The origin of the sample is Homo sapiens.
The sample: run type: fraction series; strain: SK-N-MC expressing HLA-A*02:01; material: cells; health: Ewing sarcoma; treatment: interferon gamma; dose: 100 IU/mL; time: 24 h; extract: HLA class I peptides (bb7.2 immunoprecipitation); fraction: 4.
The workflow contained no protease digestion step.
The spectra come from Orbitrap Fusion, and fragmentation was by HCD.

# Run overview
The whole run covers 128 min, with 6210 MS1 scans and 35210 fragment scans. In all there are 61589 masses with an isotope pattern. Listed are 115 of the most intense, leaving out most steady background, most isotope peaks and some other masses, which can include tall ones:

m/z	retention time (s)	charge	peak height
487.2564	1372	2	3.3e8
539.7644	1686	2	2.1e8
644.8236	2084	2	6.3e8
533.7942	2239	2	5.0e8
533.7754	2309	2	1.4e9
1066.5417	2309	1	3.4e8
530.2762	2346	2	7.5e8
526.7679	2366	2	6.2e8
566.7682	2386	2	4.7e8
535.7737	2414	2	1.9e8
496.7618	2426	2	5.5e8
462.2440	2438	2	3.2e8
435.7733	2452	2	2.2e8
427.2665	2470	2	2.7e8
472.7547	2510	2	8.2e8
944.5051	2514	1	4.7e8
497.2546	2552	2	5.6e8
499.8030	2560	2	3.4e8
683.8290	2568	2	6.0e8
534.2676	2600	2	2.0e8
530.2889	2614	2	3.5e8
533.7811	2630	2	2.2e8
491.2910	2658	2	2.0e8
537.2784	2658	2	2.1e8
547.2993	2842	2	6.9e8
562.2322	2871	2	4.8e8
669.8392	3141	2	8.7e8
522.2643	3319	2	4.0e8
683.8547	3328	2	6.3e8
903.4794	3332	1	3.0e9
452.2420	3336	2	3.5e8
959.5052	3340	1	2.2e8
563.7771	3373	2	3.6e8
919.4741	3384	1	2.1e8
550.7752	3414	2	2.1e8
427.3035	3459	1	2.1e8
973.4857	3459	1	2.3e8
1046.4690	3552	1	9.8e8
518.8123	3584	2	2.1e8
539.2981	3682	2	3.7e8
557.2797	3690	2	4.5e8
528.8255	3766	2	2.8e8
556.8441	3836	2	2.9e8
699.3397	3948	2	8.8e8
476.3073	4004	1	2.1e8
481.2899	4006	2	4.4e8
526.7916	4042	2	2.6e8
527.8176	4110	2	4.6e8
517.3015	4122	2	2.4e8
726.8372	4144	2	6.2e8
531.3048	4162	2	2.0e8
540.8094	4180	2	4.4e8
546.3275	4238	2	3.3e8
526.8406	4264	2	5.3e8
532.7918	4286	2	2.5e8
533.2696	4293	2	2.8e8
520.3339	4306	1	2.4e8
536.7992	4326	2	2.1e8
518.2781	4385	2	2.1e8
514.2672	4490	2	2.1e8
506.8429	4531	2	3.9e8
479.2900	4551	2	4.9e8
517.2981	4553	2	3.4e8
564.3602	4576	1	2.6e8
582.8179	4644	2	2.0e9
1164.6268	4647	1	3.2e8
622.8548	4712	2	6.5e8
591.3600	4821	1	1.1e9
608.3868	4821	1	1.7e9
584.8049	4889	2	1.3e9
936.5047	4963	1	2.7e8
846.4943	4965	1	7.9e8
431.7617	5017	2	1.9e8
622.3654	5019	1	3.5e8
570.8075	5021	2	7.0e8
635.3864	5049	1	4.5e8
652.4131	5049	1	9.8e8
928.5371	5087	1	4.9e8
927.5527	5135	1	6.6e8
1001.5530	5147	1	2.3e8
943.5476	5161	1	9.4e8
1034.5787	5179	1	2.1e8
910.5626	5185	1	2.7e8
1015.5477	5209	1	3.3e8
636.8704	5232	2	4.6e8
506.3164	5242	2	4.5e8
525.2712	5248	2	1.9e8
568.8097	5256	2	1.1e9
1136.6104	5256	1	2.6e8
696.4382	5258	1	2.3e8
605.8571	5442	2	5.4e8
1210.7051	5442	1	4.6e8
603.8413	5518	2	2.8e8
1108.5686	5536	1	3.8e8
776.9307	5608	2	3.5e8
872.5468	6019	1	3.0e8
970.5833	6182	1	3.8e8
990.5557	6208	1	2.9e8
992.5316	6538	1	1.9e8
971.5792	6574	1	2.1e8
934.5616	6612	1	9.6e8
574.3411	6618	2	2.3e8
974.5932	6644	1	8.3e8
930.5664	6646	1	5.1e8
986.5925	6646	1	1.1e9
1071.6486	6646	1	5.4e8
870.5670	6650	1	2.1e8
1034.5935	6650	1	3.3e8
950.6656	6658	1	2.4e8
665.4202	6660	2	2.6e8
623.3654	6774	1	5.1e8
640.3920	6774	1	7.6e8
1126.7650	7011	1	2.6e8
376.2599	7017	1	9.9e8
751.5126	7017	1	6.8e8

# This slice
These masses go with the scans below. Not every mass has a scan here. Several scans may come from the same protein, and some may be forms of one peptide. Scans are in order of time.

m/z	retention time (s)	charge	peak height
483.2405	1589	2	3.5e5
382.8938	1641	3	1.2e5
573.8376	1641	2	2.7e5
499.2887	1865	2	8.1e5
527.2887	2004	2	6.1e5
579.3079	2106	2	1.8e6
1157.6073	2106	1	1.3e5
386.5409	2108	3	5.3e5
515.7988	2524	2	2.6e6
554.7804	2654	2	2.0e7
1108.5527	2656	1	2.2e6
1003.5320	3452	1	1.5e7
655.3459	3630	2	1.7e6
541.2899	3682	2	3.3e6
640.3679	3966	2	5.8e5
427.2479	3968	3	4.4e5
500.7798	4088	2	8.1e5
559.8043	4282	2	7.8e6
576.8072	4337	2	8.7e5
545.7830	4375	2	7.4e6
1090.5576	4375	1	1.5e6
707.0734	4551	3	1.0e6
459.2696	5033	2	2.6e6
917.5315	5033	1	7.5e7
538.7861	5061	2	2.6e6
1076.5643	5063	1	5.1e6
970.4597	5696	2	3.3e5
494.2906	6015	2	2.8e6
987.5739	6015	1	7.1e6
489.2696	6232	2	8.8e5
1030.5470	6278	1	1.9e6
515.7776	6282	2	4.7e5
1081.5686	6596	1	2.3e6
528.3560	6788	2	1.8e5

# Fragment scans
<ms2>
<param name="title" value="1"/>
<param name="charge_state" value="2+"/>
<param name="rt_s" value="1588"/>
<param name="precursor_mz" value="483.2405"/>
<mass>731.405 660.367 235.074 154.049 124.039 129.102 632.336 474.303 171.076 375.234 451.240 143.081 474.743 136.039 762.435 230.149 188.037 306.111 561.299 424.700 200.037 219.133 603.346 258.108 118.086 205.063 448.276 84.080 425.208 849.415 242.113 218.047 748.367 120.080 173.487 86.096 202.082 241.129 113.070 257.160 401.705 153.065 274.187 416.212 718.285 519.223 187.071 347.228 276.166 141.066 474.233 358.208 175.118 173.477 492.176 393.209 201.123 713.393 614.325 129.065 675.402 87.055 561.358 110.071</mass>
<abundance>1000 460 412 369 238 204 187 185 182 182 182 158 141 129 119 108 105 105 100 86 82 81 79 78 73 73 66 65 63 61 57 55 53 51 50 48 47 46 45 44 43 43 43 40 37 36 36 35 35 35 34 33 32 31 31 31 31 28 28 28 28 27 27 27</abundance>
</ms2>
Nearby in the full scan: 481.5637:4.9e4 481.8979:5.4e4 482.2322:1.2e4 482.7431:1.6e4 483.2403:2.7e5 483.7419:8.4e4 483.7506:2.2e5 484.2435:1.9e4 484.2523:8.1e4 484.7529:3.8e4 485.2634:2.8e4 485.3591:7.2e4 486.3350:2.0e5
Marked peaks:
118.086	y1
274.187	y2
375.234	y3
474.303	y4
603.346	y5
660.367	y6
731.405	y7
235.074	b2
306.111	b3
492.176	b5
424.700	b8²⁺
257.160	y2-NH3
358.208	y3-NH3
713.393	y7-H2O
171.076	b2-CH4SO
242.113	b3-CH4SO
451.240	prec-CH4SO²⁺
474.233	prec-H2O²⁺
129.065	internal-AG
187.071	internal-GE
201.123	internal-VT
258.108	internal-AGE
Best hit: SM[Oxidation]AGEVTRV
Conf.: 99%
Probable co-eluting peptide: GM[Oxidation]SNITKTV, 2+, precursor 483.75. Ions: b2 205.063, y2 219.133, y3 347.228, y4 448.276, b5 519.223, y5 561.358, y6 675.402, b7 748.367, y7 762.435, b8 849.415

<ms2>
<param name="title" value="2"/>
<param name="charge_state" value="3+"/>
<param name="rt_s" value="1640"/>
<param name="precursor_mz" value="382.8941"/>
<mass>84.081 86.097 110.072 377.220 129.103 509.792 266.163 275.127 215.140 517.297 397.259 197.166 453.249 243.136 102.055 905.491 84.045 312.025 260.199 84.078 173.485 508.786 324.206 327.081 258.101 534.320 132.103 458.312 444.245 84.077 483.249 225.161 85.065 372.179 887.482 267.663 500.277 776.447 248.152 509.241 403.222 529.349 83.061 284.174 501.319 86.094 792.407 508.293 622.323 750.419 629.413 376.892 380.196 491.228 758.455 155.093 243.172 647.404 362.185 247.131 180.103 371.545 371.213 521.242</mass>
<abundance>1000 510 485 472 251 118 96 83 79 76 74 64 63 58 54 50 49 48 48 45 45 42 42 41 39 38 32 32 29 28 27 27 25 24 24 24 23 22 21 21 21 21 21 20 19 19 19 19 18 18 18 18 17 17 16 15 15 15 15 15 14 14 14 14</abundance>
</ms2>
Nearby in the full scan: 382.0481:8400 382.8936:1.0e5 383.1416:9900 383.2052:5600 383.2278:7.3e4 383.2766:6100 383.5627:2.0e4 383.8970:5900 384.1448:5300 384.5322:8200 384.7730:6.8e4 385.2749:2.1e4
Marked peaks:
132.103	y1
260.199	y2
397.259	y3
534.320	y4
267.663	y4²⁺
647.404	y5
324.206	y5²⁺
776.447	y6
905.491	y7
453.249	y7²⁺
509.792	y8²⁺
500.277	b4
750.419	b6
887.482	b7
444.245	b7²⁺
508.293	b8²⁺
243.172	y2-NH3
517.297	y4-NH3
225.161	b2-NH3
483.249	b4-NH3
376.892	prec-H2O³⁺
377.220	prec-NH3³⁺
215.140	internal-LE-CO
243.136	internal-LE
247.131	internal-HH-CO
266.163	internal-HK
275.127	internal-HH
362.185	internal-ELH-H2O
372.179	internal-LEE
380.196	internal-ELH
403.222	internal-HHK
509.241	internal-EELH
84.045	imm. E-H2O
84.081	imm. K-NH3
86.097	imm. L/I
102.055	imm. E
110.072	imm. H
Best hit: KLEELHHKL
Conf.: 99%

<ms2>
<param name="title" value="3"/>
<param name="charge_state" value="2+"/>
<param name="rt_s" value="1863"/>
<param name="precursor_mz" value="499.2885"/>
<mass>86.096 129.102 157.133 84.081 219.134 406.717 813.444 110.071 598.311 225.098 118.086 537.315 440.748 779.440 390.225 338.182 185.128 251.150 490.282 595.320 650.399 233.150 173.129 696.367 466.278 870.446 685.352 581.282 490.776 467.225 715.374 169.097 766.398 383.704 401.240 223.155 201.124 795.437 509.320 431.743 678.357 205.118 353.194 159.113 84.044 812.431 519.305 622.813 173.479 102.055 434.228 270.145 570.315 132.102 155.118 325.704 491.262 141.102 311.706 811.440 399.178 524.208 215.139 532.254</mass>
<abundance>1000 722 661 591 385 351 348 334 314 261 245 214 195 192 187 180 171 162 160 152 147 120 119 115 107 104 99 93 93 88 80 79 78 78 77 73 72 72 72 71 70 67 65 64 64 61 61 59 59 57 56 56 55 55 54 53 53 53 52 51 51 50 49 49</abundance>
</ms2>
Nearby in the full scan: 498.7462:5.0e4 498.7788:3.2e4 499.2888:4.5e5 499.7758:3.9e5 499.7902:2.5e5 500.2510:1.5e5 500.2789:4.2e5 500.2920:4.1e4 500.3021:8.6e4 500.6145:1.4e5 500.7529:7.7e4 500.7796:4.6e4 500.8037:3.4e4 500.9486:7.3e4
Marked peaks:
118.086	y1
219.134	y2
537.315	b5
650.399	b6
325.704	b6²⁺
779.440	b7
390.225	b7²⁺
440.748	b8²⁺
201.124	y2-H2O
519.305	b5-H2O
431.743	b8-H2O²⁺
509.320	a5
490.282	prec-H2O²⁺
490.776	prec-NH3²⁺
466.278	internal-VKTH
84.044	imm. E-H2O
84.081	imm. K-NH3
86.096	imm. L/I
102.055	imm. E
110.071	imm. H
Best hit: AVKTHIETV
Conf.: 70%
Alternatives: AIKSHEILS 15%
The evidence is split between these peptides.

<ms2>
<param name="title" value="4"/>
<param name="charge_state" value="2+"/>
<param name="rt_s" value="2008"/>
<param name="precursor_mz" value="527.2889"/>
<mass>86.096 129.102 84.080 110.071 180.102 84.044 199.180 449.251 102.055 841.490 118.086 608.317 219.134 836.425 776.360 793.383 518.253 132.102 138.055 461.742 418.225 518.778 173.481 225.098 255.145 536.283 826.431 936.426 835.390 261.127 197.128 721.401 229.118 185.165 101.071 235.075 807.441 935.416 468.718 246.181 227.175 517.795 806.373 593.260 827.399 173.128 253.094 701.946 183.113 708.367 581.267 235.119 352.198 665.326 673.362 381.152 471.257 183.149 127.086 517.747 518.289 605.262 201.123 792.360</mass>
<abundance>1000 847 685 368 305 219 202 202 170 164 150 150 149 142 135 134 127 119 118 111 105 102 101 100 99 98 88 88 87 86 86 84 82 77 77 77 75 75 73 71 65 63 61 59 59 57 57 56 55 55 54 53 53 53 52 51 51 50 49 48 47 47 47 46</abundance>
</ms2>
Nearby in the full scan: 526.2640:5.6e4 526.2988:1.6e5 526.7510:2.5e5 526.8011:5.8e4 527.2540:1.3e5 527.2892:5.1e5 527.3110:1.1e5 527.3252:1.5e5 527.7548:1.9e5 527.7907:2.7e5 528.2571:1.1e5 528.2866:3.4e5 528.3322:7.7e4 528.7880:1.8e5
Marked peaks:
132.102	y1
219.134	y2
471.257	b4
608.317	b5
721.401	b6
418.225	b7²⁺
461.742	b8²⁺
201.123	y2-H2O
352.198	b6-H2O²⁺
518.778	prec-NH3²⁺
381.152	internal-QDH
84.044	imm. Q-NH3
84.080	imm. K-NH3
86.096	imm. L/I
101.071	imm. Q
110.071	imm. H
Best hit: KVQDHLNSL
Conf.: 99%
Probable co-eluting peptide: LM[Oxidation]QESPPHV, 2+, precursor 527.26. Ions: y1 118.086, y2 255.145, b2 261.127, y4 449.251, y5 536.283, b5 605.262, y6 665.326, y7 793.383, b8 936.426

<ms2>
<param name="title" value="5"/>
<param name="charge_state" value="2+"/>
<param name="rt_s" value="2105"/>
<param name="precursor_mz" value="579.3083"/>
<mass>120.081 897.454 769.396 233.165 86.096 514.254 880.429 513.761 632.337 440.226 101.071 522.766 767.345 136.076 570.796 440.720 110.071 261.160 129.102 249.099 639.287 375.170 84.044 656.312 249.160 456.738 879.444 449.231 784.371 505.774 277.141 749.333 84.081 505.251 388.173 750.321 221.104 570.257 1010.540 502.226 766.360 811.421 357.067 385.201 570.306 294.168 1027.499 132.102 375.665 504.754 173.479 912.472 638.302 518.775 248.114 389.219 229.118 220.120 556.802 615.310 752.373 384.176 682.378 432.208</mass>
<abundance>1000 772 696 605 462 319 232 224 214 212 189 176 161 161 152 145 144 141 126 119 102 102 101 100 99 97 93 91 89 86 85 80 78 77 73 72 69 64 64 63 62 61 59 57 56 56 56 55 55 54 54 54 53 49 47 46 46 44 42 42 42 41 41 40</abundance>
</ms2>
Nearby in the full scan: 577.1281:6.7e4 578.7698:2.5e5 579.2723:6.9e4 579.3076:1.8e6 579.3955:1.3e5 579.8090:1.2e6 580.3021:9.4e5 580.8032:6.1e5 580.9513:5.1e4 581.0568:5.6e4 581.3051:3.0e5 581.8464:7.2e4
Marked peaks:
132.102	y1
632.337	y5
769.396	y6
385.201	y6²⁺
897.454	y7
449.231	y7²⁺
1010.540	y8
505.774	y8²⁺
261.160	b2
389.219	b3
682.378	b5
811.421	b6
912.472	b7
456.738	b7²⁺
513.761	b8²⁺
229.118	y2-NH3
615.310	y5-NH3
752.373	y6-NH3
879.444	y7-H2O
880.429	y7-NH3
440.226	y7-H2O²⁺
440.720	y7-NH3²⁺
504.754	b8-H2O²⁺
505.251	b8-NH3²⁺
233.165	a2
570.306	prec-H2O²⁺
570.796	prec-NH3²⁺
294.168	internal-HR
84.044	imm. E-H2O
86.096	imm. L/I
101.071	imm. Q
110.071	imm. H
120.081	imm. F
Best hit: FLQHRETNL
Conf.: 99%

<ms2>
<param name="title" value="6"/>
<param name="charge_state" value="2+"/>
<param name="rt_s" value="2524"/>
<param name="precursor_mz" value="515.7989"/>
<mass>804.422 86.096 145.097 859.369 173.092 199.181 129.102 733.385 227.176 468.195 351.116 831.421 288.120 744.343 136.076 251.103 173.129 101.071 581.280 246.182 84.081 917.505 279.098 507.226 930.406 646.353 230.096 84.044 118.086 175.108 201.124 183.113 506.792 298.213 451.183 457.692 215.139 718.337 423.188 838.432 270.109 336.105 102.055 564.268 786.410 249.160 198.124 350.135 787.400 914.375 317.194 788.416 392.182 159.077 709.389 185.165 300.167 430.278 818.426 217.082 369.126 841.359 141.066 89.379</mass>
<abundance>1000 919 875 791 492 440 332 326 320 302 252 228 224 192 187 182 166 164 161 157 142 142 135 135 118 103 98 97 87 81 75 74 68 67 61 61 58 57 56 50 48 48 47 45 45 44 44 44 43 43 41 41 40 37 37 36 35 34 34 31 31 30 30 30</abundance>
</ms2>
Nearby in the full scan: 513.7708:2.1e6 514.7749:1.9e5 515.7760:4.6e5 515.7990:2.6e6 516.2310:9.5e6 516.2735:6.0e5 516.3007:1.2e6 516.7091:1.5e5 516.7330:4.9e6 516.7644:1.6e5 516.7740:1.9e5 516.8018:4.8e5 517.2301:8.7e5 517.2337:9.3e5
Marked peaks:
317.194	y3
430.278	y4
646.353	y6
733.385	y7
804.422	y8
917.505	y9
227.176	b2
298.213	b3
300.167	y3-NH3
786.410	y8-H2O
787.400	y8-NH3
199.181	a2
506.792	prec-H2O²⁺
270.109	internal-ASE-H2O
288.120	internal-ASE
84.044	imm. E-H2O
86.096	imm. L/I
102.055	imm. E
Best hit: ILASESIRAA
Conf.: 99%

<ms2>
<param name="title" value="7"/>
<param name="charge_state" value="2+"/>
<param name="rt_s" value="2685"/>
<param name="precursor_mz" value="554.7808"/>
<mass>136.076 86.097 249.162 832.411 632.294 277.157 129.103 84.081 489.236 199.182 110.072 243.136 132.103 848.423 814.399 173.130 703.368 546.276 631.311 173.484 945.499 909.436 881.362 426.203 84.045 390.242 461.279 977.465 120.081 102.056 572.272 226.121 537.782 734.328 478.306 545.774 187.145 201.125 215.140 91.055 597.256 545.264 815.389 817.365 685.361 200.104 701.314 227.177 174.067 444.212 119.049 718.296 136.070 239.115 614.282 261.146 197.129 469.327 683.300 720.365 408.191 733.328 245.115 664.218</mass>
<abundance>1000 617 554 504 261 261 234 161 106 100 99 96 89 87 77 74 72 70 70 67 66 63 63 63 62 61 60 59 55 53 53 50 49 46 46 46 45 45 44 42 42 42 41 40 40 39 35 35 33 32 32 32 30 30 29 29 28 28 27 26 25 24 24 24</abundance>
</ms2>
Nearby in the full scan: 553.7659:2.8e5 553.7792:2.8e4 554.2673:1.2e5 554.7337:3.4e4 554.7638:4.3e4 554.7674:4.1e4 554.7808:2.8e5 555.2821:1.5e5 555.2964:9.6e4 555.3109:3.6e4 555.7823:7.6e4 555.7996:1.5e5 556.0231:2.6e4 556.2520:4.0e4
Marked peaks:
132.103	y1
261.146	y2
703.368	y6
832.411	y7
945.499	y8
277.157	b2
720.365	b6
848.423	b7
977.465	b8
489.236	b8²⁺
243.136	y2-H2O
685.361	y6-H2O
814.399	y7-H2O
815.389	y7-NH3
631.311	b5-H2O
632.294	b5-NH3
249.162	a2
545.774	prec-H2O²⁺
546.276	prec-NH3²⁺
200.104	internal-AQ
444.212	internal-EDKA
84.045	imm. E-H2O
84.081	imm. K-NH3
86.097	imm. L/I
102.056	imm. E
136.076	imm. Y
Best hit: YLEDKAQEL
Conf.: 99%

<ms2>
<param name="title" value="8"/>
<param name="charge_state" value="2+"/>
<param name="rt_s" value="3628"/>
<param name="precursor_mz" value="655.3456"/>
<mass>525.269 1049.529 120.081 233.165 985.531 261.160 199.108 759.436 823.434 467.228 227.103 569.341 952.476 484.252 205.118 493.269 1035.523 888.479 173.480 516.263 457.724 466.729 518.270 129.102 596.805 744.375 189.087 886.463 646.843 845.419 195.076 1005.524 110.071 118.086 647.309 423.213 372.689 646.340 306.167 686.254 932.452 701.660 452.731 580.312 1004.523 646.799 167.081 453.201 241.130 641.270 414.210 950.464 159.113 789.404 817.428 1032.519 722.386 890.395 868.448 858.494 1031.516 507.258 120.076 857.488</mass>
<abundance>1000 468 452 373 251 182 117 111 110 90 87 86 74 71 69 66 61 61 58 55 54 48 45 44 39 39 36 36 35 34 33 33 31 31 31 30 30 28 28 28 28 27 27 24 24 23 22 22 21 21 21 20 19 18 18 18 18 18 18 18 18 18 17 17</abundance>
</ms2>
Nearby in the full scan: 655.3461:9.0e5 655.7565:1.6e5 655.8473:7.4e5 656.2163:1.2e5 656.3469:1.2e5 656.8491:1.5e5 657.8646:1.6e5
Marked peaks:
118.086	y1
205.118	y2
306.167	y3
453.201	y4
722.386	y6
823.434	y7
952.476	y8
1049.529	y9
525.269	y9²⁺
261.160	b2
857.488	b7
1004.523	b8
596.805	b10²⁺
759.436	y7-CH4SO
888.479	y8-CH4SO
985.531	y9-CH4SO
1031.516	y9-H2O
493.269	y9-CH4SO²⁺
516.263	y9-H2O²⁺
233.165	a2
646.340	prec-H2O²⁺
189.087	internal-TS
199.108	internal-PE-CO
227.103	internal-PE
484.252	internal-PETR
744.375	internal-PETRIM[Oxidation]
120.081	imm. F
646.843	prec-H2O²⁺ 13C
858.494	b7 13C
1032.519	y9-H2O 13C
Best hit: FLPETRIM[Oxidation]TSV
Conf.: 99%

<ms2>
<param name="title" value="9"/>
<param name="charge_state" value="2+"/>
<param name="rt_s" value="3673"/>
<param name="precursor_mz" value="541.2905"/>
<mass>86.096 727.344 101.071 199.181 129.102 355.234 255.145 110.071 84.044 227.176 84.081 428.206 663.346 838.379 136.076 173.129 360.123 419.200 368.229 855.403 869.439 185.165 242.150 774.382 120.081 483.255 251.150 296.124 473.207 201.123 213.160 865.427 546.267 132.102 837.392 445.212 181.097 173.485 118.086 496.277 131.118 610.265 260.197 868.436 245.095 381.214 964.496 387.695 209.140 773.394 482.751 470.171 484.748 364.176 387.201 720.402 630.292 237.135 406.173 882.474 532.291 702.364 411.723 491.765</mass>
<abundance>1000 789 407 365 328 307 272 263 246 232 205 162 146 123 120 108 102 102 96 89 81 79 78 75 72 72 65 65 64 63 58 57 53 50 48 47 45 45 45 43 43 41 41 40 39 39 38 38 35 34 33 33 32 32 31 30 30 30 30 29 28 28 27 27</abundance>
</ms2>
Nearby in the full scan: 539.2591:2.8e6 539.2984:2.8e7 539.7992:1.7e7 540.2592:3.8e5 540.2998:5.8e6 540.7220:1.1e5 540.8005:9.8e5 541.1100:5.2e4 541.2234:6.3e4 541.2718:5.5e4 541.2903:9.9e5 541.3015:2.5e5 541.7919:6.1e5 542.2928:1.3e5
Marked peaks:
118.086	y1
255.145	y2
368.229	y3
483.255	y4
630.292	y5
727.344	y6
364.176	y6²⁺
855.403	y7
428.206	y7²⁺
484.748	y8²⁺
227.176	b2
355.234	b3
964.496	b8
482.751	b8²⁺
237.135	y2-H2O
663.346	y6-CH4SO
837.392	y7-H2O
838.379	y7-NH3
419.200	y7-H2O²⁺
199.181	a2
242.150	internal-LQ
245.095	internal-PM[Oxidation]
251.150	internal-IH
360.123	internal-PM[Oxidation]D
473.207	internal-PM[Oxidation]DI
610.265	internal-PM[Oxidation]DIH
84.044	imm. Q-NH3
86.096	imm. L/I
101.071	imm. Q
110.071	imm. H
Best hit: ILQPM[Oxidation]DIHV
Conf.: 99%

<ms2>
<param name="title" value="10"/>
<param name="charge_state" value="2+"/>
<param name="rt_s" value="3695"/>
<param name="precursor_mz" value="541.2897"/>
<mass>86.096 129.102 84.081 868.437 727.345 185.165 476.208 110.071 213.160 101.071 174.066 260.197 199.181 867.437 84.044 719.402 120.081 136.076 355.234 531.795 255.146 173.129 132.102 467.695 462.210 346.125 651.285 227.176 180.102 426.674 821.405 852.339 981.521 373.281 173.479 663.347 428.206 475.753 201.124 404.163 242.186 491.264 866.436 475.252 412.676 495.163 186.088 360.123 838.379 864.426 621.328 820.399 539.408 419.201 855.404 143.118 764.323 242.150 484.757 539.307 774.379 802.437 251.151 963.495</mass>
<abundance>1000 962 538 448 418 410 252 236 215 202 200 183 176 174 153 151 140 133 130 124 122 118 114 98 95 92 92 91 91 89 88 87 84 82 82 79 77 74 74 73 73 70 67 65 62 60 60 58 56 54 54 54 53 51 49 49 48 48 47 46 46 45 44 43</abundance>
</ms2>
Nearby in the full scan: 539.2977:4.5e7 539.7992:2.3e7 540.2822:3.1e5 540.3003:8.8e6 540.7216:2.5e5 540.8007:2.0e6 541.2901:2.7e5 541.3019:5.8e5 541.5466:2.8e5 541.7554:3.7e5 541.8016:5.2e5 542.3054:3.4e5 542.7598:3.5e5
Same precursor as scan 9 and at about the same time. The peaks in common include scan 9's b2, b3, y2, y6, y7 and y7²⁺.
Marked peaks:
255.146	y2
727.345	y6
855.404	y7
428.206	y7²⁺
227.176	b2
355.234	b3
663.347	y6-CH4SO
838.379	y7-NH3
419.201	y7-H2O²⁺
199.181	a2
360.123	internal-PM[Oxidation]D
84.044	imm. Q-NH3
86.096	imm. L/I
101.071	imm. Q
110.071	imm. H
Best hit: ILQPM[Oxidation]DIHV
Conf.: 98%

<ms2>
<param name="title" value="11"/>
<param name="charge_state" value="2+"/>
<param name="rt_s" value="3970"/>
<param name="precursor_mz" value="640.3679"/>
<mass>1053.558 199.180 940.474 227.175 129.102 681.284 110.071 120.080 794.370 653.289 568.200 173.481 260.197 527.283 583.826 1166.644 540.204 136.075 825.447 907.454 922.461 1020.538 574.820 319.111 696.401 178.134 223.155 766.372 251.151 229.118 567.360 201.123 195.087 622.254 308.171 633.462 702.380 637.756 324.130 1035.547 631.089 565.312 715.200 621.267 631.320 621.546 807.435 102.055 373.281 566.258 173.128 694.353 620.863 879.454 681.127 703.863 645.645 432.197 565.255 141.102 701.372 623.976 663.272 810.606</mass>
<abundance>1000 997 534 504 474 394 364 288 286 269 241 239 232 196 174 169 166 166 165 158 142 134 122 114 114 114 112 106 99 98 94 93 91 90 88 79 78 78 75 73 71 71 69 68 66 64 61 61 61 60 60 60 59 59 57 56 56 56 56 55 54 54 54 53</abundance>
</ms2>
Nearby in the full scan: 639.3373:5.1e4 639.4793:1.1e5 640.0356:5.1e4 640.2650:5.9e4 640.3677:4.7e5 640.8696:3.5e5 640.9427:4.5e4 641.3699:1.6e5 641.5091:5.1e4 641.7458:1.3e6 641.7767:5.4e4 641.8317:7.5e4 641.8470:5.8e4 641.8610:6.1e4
Marked peaks:
260.197	y2
373.281	y3
567.360	y5
696.401	y6
825.447	y7
940.474	y8
1053.558	y9
527.283	y9²⁺
1166.644	y10
583.826	y10²⁺
227.175	b2
907.454	b8
1020.538	b9
574.820	b10²⁺
807.435	y7-H2O
922.461	y8-H2O
1035.547	y9-H2O
199.180	a2
879.454	a8
195.087	internal-GH
201.123	internal-LD-CO
223.155	internal-HI-CO
229.118	internal-LD
251.151	internal-HI
308.171	internal-GHI
324.130	internal-EGH
102.055	imm. E
110.071	imm. H
Best hit: ILLDEEGHIKL
Conf.: 60%
Alternatives: ILLDEEGHIKI 40%
Leucine and isoleucine cannot be told apart here.

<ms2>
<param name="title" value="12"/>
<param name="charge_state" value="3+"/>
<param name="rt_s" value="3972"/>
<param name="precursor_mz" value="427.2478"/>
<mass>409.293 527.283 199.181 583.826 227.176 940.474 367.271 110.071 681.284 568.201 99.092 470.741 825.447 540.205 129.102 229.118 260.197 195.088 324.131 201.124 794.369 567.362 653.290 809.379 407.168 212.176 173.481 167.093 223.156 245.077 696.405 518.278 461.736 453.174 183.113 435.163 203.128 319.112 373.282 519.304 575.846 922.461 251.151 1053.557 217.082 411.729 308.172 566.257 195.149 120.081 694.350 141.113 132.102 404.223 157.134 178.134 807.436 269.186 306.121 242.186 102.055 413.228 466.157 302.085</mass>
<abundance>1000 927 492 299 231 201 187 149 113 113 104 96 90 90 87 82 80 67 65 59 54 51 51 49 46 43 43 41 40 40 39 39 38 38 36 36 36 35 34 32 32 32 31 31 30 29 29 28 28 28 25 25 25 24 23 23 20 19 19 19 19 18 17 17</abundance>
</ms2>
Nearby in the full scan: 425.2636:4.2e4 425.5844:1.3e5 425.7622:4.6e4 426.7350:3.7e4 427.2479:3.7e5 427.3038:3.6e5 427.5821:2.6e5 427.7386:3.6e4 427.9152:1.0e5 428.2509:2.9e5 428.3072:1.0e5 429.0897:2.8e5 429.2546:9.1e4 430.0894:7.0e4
Marked peaks:
132.102	y1
260.197	y2
373.282	y3
567.362	y5
696.405	y6
825.447	y7
413.228	y7²⁺
940.474	y8
470.741	y8²⁺
1053.557	y9
527.283	y9²⁺
583.826	y10²⁺
227.176	b2
242.186	y2-H2O
807.436	y7-H2O
404.223	y7-H2O²⁺
922.461	y8-H2O
461.736	y8-H2O²⁺
518.278	y9-H2O²⁺
199.181	a2
167.093	internal-GH-CO
195.088	internal-GH
201.124	internal-LD-CO
217.082	internal-DE-CO
223.156	internal-HI-CO
229.118	internal-LD
245.077	internal-DE
251.151	internal-HI
306.121	internal-EGH-H2O
308.172	internal-GHI
324.131	internal-EGH
453.174	internal-EEGH
102.055	imm. E
110.071	imm. H
Best hit: ILLDEEGHIKL
Conf.: 60%
Alternatives: ILLDEEGHIKI 40%
Leucine and isoleucine cannot be told apart here.

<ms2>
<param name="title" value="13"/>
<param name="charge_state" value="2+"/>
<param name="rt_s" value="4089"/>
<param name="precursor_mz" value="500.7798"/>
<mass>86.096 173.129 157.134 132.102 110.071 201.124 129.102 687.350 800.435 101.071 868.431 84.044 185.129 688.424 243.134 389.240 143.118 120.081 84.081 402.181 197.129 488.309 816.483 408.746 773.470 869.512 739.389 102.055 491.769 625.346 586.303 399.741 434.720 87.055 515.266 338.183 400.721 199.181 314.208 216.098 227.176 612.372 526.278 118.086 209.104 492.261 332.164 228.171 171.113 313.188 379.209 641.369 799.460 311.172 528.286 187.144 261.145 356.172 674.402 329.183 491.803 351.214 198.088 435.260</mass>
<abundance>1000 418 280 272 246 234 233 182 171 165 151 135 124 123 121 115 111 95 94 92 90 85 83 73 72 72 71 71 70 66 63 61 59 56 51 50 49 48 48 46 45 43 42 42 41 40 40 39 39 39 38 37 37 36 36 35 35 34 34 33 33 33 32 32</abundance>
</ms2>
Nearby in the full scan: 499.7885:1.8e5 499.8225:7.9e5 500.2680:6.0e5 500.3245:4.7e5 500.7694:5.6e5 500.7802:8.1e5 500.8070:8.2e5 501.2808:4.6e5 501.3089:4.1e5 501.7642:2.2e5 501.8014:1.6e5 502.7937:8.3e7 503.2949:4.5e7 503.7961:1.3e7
Marked peaks:
118.086	y1
402.181	y3
515.266	y4
586.303	y5
687.350	y6
800.435	y7
400.721	y7²⁺
201.124	b2
314.208	b3
338.183	y3-CH4SO
173.129	a2
491.769	prec-H2O²⁺
492.261	prec-NH3²⁺
157.134	internal-AI-CO
185.129	internal-AI
199.181	internal-LL-CO
227.176	internal-LL
86.096	imm. L/I
110.071	imm. H
Best hit: SLLTAIHM[Oxidation]V
Conf.: 99%
Probable co-eluting peptide: GLAHFVNEI, 2+, precursor 500.27. Ions: y1 132.102, b2 171.113, y2 261.145, b4 379.209, b5 526.278, b6 625.346, b7 739.389, b8 868.431

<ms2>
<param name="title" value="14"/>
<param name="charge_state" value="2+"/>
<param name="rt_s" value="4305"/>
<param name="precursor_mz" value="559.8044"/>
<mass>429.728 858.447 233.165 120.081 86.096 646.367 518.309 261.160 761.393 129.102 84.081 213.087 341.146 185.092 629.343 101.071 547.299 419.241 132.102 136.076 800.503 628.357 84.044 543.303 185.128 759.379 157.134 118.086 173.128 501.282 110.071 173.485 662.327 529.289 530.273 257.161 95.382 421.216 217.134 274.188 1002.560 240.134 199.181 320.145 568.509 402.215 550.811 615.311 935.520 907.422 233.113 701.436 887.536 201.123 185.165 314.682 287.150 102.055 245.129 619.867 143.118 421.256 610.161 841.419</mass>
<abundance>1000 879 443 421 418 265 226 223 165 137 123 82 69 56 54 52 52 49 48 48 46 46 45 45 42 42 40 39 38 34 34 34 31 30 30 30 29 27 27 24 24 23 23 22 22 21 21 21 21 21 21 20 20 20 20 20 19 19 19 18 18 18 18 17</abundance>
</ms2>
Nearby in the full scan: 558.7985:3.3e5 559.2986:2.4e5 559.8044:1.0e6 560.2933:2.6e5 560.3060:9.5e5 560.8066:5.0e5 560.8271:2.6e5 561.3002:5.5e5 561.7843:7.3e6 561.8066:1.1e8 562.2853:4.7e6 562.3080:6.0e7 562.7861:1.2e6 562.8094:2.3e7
Marked peaks:
118.086	y1
274.188	y2
421.256	y3
518.309	y4
646.367	y5
761.393	y6
858.447	y7
429.728	y7²⁺
261.160	b2
257.161	y2-NH3
501.282	y4-NH3
629.343	y5-NH3
841.419	y7-NH3
421.216	y7-NH3²⁺
233.165	a2
185.092	internal-PD-CO
213.087	internal-PD
217.134	internal-PF-CO
245.129	internal-PF
341.146	internal-PDQ
529.289	internal-QPFR
84.044	imm. Q-NH3
86.096	imm. L/I
101.071	imm. Q
120.081	imm. F
Best hit: FIPDQPFRV
Conf.: 99%

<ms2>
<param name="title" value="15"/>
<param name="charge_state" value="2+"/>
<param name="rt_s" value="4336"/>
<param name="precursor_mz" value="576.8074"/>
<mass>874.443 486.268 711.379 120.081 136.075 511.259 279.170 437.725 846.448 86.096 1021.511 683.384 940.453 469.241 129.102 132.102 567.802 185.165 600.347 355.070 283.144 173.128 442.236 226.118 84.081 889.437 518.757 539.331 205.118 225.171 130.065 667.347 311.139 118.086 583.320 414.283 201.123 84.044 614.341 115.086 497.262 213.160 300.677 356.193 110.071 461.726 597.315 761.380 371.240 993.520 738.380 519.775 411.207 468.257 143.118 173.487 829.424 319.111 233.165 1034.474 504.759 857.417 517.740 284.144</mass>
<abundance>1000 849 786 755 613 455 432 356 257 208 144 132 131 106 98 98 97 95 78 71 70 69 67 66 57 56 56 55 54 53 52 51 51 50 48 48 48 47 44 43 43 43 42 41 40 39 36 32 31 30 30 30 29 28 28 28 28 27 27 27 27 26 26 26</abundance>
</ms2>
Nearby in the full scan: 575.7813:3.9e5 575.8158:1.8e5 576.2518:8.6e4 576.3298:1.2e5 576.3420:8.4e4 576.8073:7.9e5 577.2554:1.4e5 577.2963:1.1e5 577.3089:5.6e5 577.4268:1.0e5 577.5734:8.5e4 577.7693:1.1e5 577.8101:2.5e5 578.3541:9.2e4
Marked peaks:
132.102	y1
279.170	y2
442.236	y3
667.347	y5
371.240	b3
486.268	b4
583.320	b5
711.379	b6
356.193	b6²⁺
874.443	b7
437.725	b7²⁺
1021.511	b8
511.259	b8²⁺
468.257	b4-H2O
469.241	b4-NH3
857.417	b7-NH3
683.384	a6
846.448	a7
993.520	a8
567.802	prec-H2O²⁺
226.118	internal-PQ
283.144	internal-YF-CO
311.139	internal-YF
84.044	imm. Q-NH3
86.096	imm. L/I
120.081	imm. F
136.075	imm. Y
Best hit: RITDPQYFL
Conf.: 99%

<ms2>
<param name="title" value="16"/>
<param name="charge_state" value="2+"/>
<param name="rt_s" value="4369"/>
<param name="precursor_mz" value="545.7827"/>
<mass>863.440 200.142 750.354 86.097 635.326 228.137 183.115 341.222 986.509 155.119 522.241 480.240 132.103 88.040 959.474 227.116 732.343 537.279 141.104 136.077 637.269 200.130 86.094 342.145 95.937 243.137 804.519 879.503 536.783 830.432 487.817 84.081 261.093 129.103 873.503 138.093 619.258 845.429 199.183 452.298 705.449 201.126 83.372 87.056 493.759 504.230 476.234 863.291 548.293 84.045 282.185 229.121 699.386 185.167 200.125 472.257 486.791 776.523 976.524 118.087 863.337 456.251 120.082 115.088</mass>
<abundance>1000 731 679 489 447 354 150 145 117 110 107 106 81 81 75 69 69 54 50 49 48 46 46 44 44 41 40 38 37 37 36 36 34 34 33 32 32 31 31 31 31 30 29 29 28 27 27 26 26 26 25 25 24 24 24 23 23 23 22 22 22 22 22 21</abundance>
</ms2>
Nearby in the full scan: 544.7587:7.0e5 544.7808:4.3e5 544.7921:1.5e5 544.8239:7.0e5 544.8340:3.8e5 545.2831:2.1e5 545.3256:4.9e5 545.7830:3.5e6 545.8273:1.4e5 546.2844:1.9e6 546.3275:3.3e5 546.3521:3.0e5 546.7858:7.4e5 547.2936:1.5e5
Marked peaks:
132.103	y1
548.293	y4
635.326	y5
750.354	y6
863.440	y7
976.524	y8
228.137	b2
341.222	b3
456.251	b4
699.386	b6
830.432	b7
959.474	b8
480.240	b8²⁺
243.137	y2-H2O
732.343	y6-H2O
845.429	y7-H2O
87.056	a1
200.142	a2
536.783	prec-H2O²⁺
537.279	prec-NH3²⁺
201.126	internal-LD-CO
229.121	internal-LD
261.093	internal-ME
472.257	internal-LDSR
504.230	internal-SRME
84.045	imm. E-H2O
86.097	imm. L/I
88.040	imm. D
Best hit: NLLDSRMEI
Conf.: 99%

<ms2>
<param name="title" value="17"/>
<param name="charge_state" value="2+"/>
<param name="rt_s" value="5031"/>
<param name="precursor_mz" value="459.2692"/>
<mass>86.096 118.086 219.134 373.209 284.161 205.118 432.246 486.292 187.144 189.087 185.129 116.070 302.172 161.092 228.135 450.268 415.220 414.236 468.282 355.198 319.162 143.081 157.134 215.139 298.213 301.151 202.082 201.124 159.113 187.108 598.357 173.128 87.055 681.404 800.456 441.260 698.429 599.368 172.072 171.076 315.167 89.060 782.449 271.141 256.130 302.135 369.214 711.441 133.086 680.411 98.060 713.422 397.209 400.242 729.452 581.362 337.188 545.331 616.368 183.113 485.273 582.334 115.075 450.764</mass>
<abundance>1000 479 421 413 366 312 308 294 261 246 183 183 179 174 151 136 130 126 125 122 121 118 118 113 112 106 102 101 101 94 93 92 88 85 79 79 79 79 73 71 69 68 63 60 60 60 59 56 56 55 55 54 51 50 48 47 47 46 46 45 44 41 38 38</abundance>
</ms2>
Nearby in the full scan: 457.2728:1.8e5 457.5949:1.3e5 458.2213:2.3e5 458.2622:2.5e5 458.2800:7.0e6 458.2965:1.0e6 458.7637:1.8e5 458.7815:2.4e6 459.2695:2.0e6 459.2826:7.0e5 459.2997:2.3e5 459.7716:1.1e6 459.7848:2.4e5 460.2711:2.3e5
Marked peaks:
118.086	y1
205.118	y2
319.162	y3
432.246	y4
545.331	y5
616.368	y6
729.452	y7
189.087	b2
302.172	b3
373.209	b4
486.292	b5
713.422	b7
800.456	b8
187.108	y2-H2O
301.151	y3-H2O
302.135	y3-NH3
414.236	y4-H2O
415.220	y4-NH3
598.357	y6-H2O
711.441	y7-H2O
171.076	b2-H2O
284.161	b3-H2O
355.198	b4-H2O
468.282	b5-H2O
581.362	b6-H2O
782.449	b8-H2O
161.092	a2
450.268	prec-H2O²⁺
157.134	internal-IA-CO
185.129	internal-IA
187.144	internal-TI-CO
202.082	internal-NS
215.139	internal-TI
228.135	internal-LN
298.213	internal-IAI
315.167	internal-LNS
86.096	imm. L/I
87.055	imm. N
Best hit: STIAILNSV
Conf.: 99%

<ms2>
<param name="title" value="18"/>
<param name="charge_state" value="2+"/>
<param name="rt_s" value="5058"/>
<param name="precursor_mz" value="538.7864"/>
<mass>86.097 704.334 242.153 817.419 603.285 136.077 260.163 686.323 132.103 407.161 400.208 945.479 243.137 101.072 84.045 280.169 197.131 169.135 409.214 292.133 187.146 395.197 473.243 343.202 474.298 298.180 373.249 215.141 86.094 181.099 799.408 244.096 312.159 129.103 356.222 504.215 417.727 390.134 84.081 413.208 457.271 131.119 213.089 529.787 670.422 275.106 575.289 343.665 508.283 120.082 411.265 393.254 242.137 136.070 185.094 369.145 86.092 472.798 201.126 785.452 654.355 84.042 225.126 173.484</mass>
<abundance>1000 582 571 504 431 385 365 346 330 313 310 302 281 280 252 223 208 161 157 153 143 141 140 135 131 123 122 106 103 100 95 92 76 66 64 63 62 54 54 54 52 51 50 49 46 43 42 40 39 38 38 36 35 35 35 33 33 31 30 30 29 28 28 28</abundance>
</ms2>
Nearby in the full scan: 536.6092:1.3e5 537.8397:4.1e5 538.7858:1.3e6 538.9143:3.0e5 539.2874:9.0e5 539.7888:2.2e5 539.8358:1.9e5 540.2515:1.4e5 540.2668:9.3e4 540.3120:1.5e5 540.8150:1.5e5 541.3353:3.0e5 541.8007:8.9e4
Marked peaks:
132.103	y1
260.163	y2
373.249	y3
474.298	y4
670.422	y6
785.452	y7
292.133	b2
407.161	b3
504.215	b4
603.285	b5
704.334	b6
817.419	b7
945.479	b8
242.153	y2-H2O
243.137	y2-NH3
356.222	y3-NH3
457.271	y4-NH3
275.106	b2-NH3
390.134	b3-NH3
686.323	b6-H2O
799.408	b7-H2O
575.289	a5
529.787	prec-H2O²⁺
169.135	internal-PV-CO
185.094	internal-DP-CO
187.146	internal-TL-CO
197.131	internal-PV
201.126	internal-VT
213.089	internal-DP
215.141	internal-TL
244.096	internal-QD
280.169	internal-PVT-H2O
298.180	internal-PVT
312.159	internal-DPV
343.202	internal-TLQ
411.265	internal-PVTL
413.208	internal-DPVT
84.045	imm. Q-NH3
86.097	imm. L/I
101.072	imm. Q
136.077	imm. Y
Best hit: YQDPVTLQL
Conf.: 99%

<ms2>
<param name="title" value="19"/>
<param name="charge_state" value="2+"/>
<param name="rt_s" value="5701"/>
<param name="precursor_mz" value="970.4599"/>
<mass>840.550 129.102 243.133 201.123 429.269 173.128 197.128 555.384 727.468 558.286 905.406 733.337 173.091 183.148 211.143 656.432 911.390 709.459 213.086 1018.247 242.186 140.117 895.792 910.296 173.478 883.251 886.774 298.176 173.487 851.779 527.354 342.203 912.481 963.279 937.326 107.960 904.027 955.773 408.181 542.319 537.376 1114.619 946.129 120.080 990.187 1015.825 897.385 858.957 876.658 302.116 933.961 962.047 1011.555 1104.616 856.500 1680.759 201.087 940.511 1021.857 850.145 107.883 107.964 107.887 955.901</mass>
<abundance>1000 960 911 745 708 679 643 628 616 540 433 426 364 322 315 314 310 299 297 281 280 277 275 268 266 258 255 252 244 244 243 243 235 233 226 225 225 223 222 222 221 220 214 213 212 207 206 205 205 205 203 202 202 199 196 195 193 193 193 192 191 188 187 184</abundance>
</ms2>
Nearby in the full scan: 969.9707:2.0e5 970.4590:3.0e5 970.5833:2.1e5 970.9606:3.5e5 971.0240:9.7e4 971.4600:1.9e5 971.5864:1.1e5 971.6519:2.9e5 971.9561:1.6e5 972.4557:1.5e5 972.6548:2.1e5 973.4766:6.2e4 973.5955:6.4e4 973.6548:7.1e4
Marked peaks: nothing assigned
Best hit: unknown

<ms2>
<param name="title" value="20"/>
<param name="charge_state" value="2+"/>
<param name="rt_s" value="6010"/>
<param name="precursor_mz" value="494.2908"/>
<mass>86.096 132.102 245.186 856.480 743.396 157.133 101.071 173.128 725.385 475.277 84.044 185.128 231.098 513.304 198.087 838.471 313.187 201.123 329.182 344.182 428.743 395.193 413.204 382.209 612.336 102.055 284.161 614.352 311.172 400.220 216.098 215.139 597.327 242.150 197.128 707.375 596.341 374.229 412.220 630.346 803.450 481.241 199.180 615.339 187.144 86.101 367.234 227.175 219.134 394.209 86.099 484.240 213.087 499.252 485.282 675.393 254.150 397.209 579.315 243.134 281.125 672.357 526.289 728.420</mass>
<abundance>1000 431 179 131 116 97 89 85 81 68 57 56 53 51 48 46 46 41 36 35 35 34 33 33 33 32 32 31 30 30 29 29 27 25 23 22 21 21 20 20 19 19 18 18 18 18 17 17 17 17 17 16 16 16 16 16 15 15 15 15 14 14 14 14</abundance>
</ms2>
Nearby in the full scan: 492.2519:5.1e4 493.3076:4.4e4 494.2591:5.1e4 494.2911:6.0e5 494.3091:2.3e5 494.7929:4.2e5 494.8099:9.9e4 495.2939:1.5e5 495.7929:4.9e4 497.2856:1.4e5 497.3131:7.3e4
Marked peaks:
132.102	y1
245.186	y2
374.229	y3
475.277	y4
675.393	y6
803.450	y7
185.128	b2
313.187	b3
400.220	b4
513.304	b5
614.352	b6
743.396	b7
856.480	b8
227.175	y2-H2O
382.209	b4-H2O
596.341	b6-H2O
597.327	b6-NH3
725.385	b7-H2O
838.471	b8-H2O
157.133	a2
485.282	prec-H2O²⁺
173.128	internal-SL-CO
187.144	internal-LT-CO
197.128	internal-LT-H2O
198.087	internal-QS-H2O
201.123	internal-SL
213.087	internal-TE-H2O
215.139	internal-LT
216.098	internal-QS
231.098	internal-TE
242.150	internal-LQ
243.134	internal-EL
311.172	internal-LQS-H2O
329.182	internal-LQS
344.182	internal-LTE
84.044	imm. E-H2O
86.096	imm. L/I
101.071	imm. Q
102.055	imm. E
Best hit: ALQSLTELL
Conf.: 99%

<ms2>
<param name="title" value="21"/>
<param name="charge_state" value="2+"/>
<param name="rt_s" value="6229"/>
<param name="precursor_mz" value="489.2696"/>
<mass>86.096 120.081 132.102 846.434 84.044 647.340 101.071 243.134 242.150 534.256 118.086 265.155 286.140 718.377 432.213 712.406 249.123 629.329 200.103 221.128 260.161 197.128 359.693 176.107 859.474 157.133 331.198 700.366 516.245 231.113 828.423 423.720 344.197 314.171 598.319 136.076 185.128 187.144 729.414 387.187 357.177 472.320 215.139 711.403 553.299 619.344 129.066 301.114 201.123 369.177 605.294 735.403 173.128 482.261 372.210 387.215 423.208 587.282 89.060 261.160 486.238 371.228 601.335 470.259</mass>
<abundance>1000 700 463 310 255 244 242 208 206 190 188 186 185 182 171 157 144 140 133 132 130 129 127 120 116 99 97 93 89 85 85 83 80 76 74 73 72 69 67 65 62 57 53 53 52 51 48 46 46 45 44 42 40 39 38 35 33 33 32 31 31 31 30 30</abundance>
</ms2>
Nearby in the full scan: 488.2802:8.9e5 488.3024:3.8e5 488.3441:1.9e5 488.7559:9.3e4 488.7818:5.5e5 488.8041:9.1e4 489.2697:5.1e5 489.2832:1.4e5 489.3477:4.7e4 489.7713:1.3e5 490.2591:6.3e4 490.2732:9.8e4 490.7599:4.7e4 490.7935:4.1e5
Marked peaks:
132.102	y1
260.161	y2
331.198	y3
729.414	y7
249.123	b2
534.256	b5
647.340	b6
718.377	b7
846.434	b8
242.150	y2-H2O
243.134	y2-NH3
314.171	y3-NH3
598.319	y6-H2O
711.403	y7-H2O
231.113	b2-H2O
344.197	b3-H2O
516.245	b5-H2O
629.329	b6-H2O
700.366	b7-H2O
828.423	b8-H2O
221.128	a2
619.344	a6
157.133	internal-IA-CO
185.128	internal-IA
187.144	internal-TL-CO
197.128	internal-TL-H2O
200.103	internal-AQ
215.139	internal-TL
286.140	internal-LGD
357.177	internal-GDIA
387.187	internal-TLGD
84.044	imm. Q-NH3
86.096	imm. L/I
101.071	imm. Q
120.081	imm. F
Best hit: FTLGDIAQL
Conf.: 99%

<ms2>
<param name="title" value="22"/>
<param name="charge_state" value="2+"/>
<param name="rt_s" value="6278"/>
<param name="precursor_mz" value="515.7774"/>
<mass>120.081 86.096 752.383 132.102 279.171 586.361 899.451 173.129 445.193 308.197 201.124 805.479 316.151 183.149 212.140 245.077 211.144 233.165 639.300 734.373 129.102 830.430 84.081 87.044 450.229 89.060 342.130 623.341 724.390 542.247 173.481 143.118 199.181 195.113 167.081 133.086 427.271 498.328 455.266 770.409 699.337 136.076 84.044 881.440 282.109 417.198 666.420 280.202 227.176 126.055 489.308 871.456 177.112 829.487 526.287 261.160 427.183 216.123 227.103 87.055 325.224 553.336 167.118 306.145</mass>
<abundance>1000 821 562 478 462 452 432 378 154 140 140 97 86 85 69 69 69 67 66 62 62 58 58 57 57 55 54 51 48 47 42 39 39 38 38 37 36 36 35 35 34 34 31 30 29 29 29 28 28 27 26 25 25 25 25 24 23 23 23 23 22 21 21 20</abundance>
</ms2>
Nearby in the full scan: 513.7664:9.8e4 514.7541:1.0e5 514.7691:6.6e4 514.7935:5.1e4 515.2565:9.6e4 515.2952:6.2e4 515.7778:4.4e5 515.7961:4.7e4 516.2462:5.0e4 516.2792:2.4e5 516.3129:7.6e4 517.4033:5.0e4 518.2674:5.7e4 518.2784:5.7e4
Marked peaks:
132.102	y1
279.171	y2
489.308	y4
586.361	y5
830.430	y7
201.124	b2
316.151	b3
445.193	b4
542.247	b5
639.300	b6
752.383	b7
899.451	b8
261.160	y2-H2O
427.183	b4-H2O
734.373	b7-H2O
881.440	b8-H2O
173.129	a2
417.198	a4
724.390	a7
871.456	a8
167.118	internal-PP-CO
183.149	internal-PL-CO
195.113	internal-PP
211.144	internal-PL
227.103	internal-EP
245.077	internal-DE
308.197	internal-PPL
342.130	internal-DEP
455.266	internal-PPLF
84.044	imm. E-H2O
86.096	imm. L/I
120.081	imm. F
Best hit: SLDEPPLFI
Conf.: 99%

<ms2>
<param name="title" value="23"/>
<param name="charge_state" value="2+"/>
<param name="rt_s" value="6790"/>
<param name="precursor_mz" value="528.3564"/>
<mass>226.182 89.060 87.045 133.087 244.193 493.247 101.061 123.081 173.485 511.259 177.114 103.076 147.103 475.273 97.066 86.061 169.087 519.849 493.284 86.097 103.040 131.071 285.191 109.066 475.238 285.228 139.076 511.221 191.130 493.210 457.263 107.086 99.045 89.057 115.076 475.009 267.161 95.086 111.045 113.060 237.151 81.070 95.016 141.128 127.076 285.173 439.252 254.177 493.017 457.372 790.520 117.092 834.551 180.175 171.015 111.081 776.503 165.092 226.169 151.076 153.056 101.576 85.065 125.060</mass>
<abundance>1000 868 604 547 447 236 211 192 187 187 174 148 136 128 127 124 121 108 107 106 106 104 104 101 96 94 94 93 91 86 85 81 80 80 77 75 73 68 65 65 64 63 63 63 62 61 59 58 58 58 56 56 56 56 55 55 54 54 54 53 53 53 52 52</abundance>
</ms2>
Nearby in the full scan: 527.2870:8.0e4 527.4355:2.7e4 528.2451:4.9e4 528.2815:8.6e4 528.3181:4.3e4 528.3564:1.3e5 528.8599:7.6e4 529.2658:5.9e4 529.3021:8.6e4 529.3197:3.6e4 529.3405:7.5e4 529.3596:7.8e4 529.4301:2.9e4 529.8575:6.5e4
Marked peaks: nothing assigned
Best hit: not identified

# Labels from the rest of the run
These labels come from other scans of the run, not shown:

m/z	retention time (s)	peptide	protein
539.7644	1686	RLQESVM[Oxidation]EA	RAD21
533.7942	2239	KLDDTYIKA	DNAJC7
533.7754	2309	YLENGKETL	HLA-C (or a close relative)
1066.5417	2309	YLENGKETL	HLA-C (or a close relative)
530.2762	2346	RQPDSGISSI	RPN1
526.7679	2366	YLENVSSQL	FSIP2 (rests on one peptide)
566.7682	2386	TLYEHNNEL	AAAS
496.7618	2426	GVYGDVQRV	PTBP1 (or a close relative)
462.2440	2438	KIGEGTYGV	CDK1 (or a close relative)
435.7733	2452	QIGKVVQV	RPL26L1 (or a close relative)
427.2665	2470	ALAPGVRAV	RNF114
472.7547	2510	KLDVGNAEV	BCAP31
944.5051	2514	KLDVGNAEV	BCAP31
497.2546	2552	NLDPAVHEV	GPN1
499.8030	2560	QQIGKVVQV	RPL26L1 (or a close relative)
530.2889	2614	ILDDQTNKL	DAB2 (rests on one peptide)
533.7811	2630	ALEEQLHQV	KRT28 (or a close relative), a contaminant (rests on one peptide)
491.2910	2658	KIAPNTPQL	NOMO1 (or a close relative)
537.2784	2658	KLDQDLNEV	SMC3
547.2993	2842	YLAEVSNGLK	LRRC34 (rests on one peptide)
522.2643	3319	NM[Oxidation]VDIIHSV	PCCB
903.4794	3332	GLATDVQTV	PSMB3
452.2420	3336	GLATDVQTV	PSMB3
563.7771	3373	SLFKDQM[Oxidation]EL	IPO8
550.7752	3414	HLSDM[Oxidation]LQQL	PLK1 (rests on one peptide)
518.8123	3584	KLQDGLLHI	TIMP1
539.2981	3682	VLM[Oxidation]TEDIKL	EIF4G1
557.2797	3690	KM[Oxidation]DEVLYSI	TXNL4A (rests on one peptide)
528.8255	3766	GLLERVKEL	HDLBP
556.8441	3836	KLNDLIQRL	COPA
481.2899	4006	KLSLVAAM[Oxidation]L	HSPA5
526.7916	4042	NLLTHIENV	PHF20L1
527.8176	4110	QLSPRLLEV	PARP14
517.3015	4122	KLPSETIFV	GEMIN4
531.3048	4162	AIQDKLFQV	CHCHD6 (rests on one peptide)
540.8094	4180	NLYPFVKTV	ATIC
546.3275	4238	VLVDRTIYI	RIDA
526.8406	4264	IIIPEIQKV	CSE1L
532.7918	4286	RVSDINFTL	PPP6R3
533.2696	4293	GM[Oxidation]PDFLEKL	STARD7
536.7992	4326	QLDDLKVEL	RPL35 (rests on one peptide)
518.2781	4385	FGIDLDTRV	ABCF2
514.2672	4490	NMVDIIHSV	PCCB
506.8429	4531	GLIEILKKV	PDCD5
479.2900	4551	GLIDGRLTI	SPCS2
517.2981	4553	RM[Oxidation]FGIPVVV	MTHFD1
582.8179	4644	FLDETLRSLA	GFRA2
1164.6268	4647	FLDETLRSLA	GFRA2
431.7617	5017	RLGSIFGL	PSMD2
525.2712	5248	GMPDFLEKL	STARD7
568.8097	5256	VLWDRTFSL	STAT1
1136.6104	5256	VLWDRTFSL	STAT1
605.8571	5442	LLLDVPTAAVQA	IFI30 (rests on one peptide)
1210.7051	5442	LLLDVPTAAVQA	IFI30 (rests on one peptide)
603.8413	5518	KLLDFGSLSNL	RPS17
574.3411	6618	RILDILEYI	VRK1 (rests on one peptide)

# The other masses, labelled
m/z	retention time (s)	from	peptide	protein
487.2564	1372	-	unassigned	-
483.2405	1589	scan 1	SM[Oxidation]AGEVTRV	CARMIL1
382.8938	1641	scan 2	KLEELHHKL	PKN2
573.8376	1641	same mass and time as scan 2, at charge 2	KLEELHHKL	PKN2
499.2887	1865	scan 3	AVKTHIETV (uncertain)	AP2A2, if the peptide is right
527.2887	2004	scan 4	KVQDHLNSL	CARMIL1
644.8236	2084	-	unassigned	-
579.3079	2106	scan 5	FLQHRETNL	AP2A2 (or a close relative)
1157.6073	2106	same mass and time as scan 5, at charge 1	FLQHRETNL	AP2A2 (or a close relative)
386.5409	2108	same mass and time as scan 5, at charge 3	FLQHRETNL	AP2A2 (or a close relative)
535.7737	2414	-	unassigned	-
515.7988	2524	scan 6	ILASESIRAA	ECD
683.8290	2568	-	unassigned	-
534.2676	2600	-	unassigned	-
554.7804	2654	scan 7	YLEDKAQEL	LAMB1
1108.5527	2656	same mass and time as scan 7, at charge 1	YLEDKAQEL	LAMB1
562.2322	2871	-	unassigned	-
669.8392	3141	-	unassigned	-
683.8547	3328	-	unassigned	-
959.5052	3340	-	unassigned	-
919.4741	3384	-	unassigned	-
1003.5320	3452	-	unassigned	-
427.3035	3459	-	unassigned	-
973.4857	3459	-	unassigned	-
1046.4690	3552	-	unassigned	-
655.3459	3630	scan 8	FLPETRIM[Oxidation]TSV	ECD
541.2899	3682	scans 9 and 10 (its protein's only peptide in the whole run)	ILQPM[Oxidation]DIHV	VPS13C (rests on one peptide)
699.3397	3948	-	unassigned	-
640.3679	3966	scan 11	ILLDEEGHIKL (I or L uncertain)	RPS6KA3 (or a close relative)
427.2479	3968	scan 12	ILLDEEGHIKL (I or L uncertain)	RPS6KA3 (or a close relative)
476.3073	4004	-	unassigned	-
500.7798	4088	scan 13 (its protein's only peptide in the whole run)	SLLTAIHM[Oxidation]V	RUNDC1 (rests on one peptide)
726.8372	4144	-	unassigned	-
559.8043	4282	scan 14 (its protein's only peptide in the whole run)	FIPDQPFRV	LGALSL (rests on one peptide)
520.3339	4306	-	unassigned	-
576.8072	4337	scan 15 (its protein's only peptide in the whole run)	RITDPQYFL	HYI (rests on one peptide)
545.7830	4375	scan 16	NLLDSRMEI	LAMB1
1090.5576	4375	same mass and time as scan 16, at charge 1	NLLDSRMEI	LAMB1
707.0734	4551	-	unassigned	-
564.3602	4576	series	probably a PEG-type polymer or detergent, one of a series with steps of C2H4O	-
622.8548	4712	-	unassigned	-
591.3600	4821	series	probably a PEG-type polymer or detergent, one of a series with steps of C2H4O	-
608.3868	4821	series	probably a PEG-type polymer or detergent, one of a series with steps of C2H4O	-
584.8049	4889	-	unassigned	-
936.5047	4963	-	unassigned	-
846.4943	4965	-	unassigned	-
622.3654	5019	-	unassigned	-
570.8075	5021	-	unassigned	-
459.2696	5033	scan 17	STIAILNSV	NCAPD3
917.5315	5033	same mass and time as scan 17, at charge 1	STIAILNSV	NCAPD3
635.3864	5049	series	probably a PEG-type polymer or detergent, one of a series with steps of C2H4O	-
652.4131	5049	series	probably a PEG-type polymer or detergent, one of a series with steps of C2H4O	-
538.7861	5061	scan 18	YQDPVTLQL	LAMB1
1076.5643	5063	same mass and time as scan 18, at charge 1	YQDPVTLQL	LAMB1
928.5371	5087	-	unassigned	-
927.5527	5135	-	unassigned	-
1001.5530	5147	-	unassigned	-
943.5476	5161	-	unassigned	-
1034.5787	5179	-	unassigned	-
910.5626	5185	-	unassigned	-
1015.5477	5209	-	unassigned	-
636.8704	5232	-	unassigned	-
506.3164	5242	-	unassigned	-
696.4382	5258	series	probably a PEG-type polymer or detergent, one of a series with steps of C2H4O	-
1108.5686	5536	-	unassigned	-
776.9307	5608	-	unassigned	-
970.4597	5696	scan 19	unassigned	-
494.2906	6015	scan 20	ALQSLTELL	NCAPD3
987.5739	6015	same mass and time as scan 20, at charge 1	ALQSLTELL	NCAPD3
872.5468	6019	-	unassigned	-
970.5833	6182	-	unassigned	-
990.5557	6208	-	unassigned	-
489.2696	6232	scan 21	FTLGDIAQL	NCAPD3
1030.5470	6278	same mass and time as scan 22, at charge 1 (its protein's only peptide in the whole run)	SLDEPPLFI	PHF3 (rests on one peptide)
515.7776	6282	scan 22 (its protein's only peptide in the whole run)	SLDEPPLFI	PHF3 (rests on one peptide)
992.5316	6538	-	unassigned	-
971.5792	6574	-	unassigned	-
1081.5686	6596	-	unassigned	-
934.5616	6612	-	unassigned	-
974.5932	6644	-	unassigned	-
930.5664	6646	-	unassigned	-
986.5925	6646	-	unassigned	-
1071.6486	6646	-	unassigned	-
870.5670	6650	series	probably a PEG-type polymer or detergent, one of a series with steps of C2H4O	-
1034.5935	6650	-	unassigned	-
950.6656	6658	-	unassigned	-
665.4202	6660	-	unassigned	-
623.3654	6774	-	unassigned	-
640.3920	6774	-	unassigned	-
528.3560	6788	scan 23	unassigned	-
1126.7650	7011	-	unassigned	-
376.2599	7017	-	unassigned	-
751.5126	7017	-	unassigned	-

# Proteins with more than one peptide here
- Scans 1 and 4: 2 peptides of F-actin-uncapping protein LRRC16A (CARMIL1, Q5VZK9). These scans cover residues 697-705 and 762-770 of its 1371 residues.
- Scans 6 and 8: 2 peptides of Protein ecdysoneless homolog (ECD, O95905). These scans cover residues 181-190 and 252-262 of its 644 residues.
- Scans 7, 16 and 18: 3 peptides of Laminin subunit beta-1 (LAMB1, P07942). These scans cover residues 246-254, 934-942 and 1753-1761 of its 1786 residues.
- Scans 17, 20 and 21: 3 peptides of Condensin-2 complex subunit D3 (NCAPD3, P42695). These scans cover residues 599-607, 858-866 and 1350-1358 of its 1498 residues.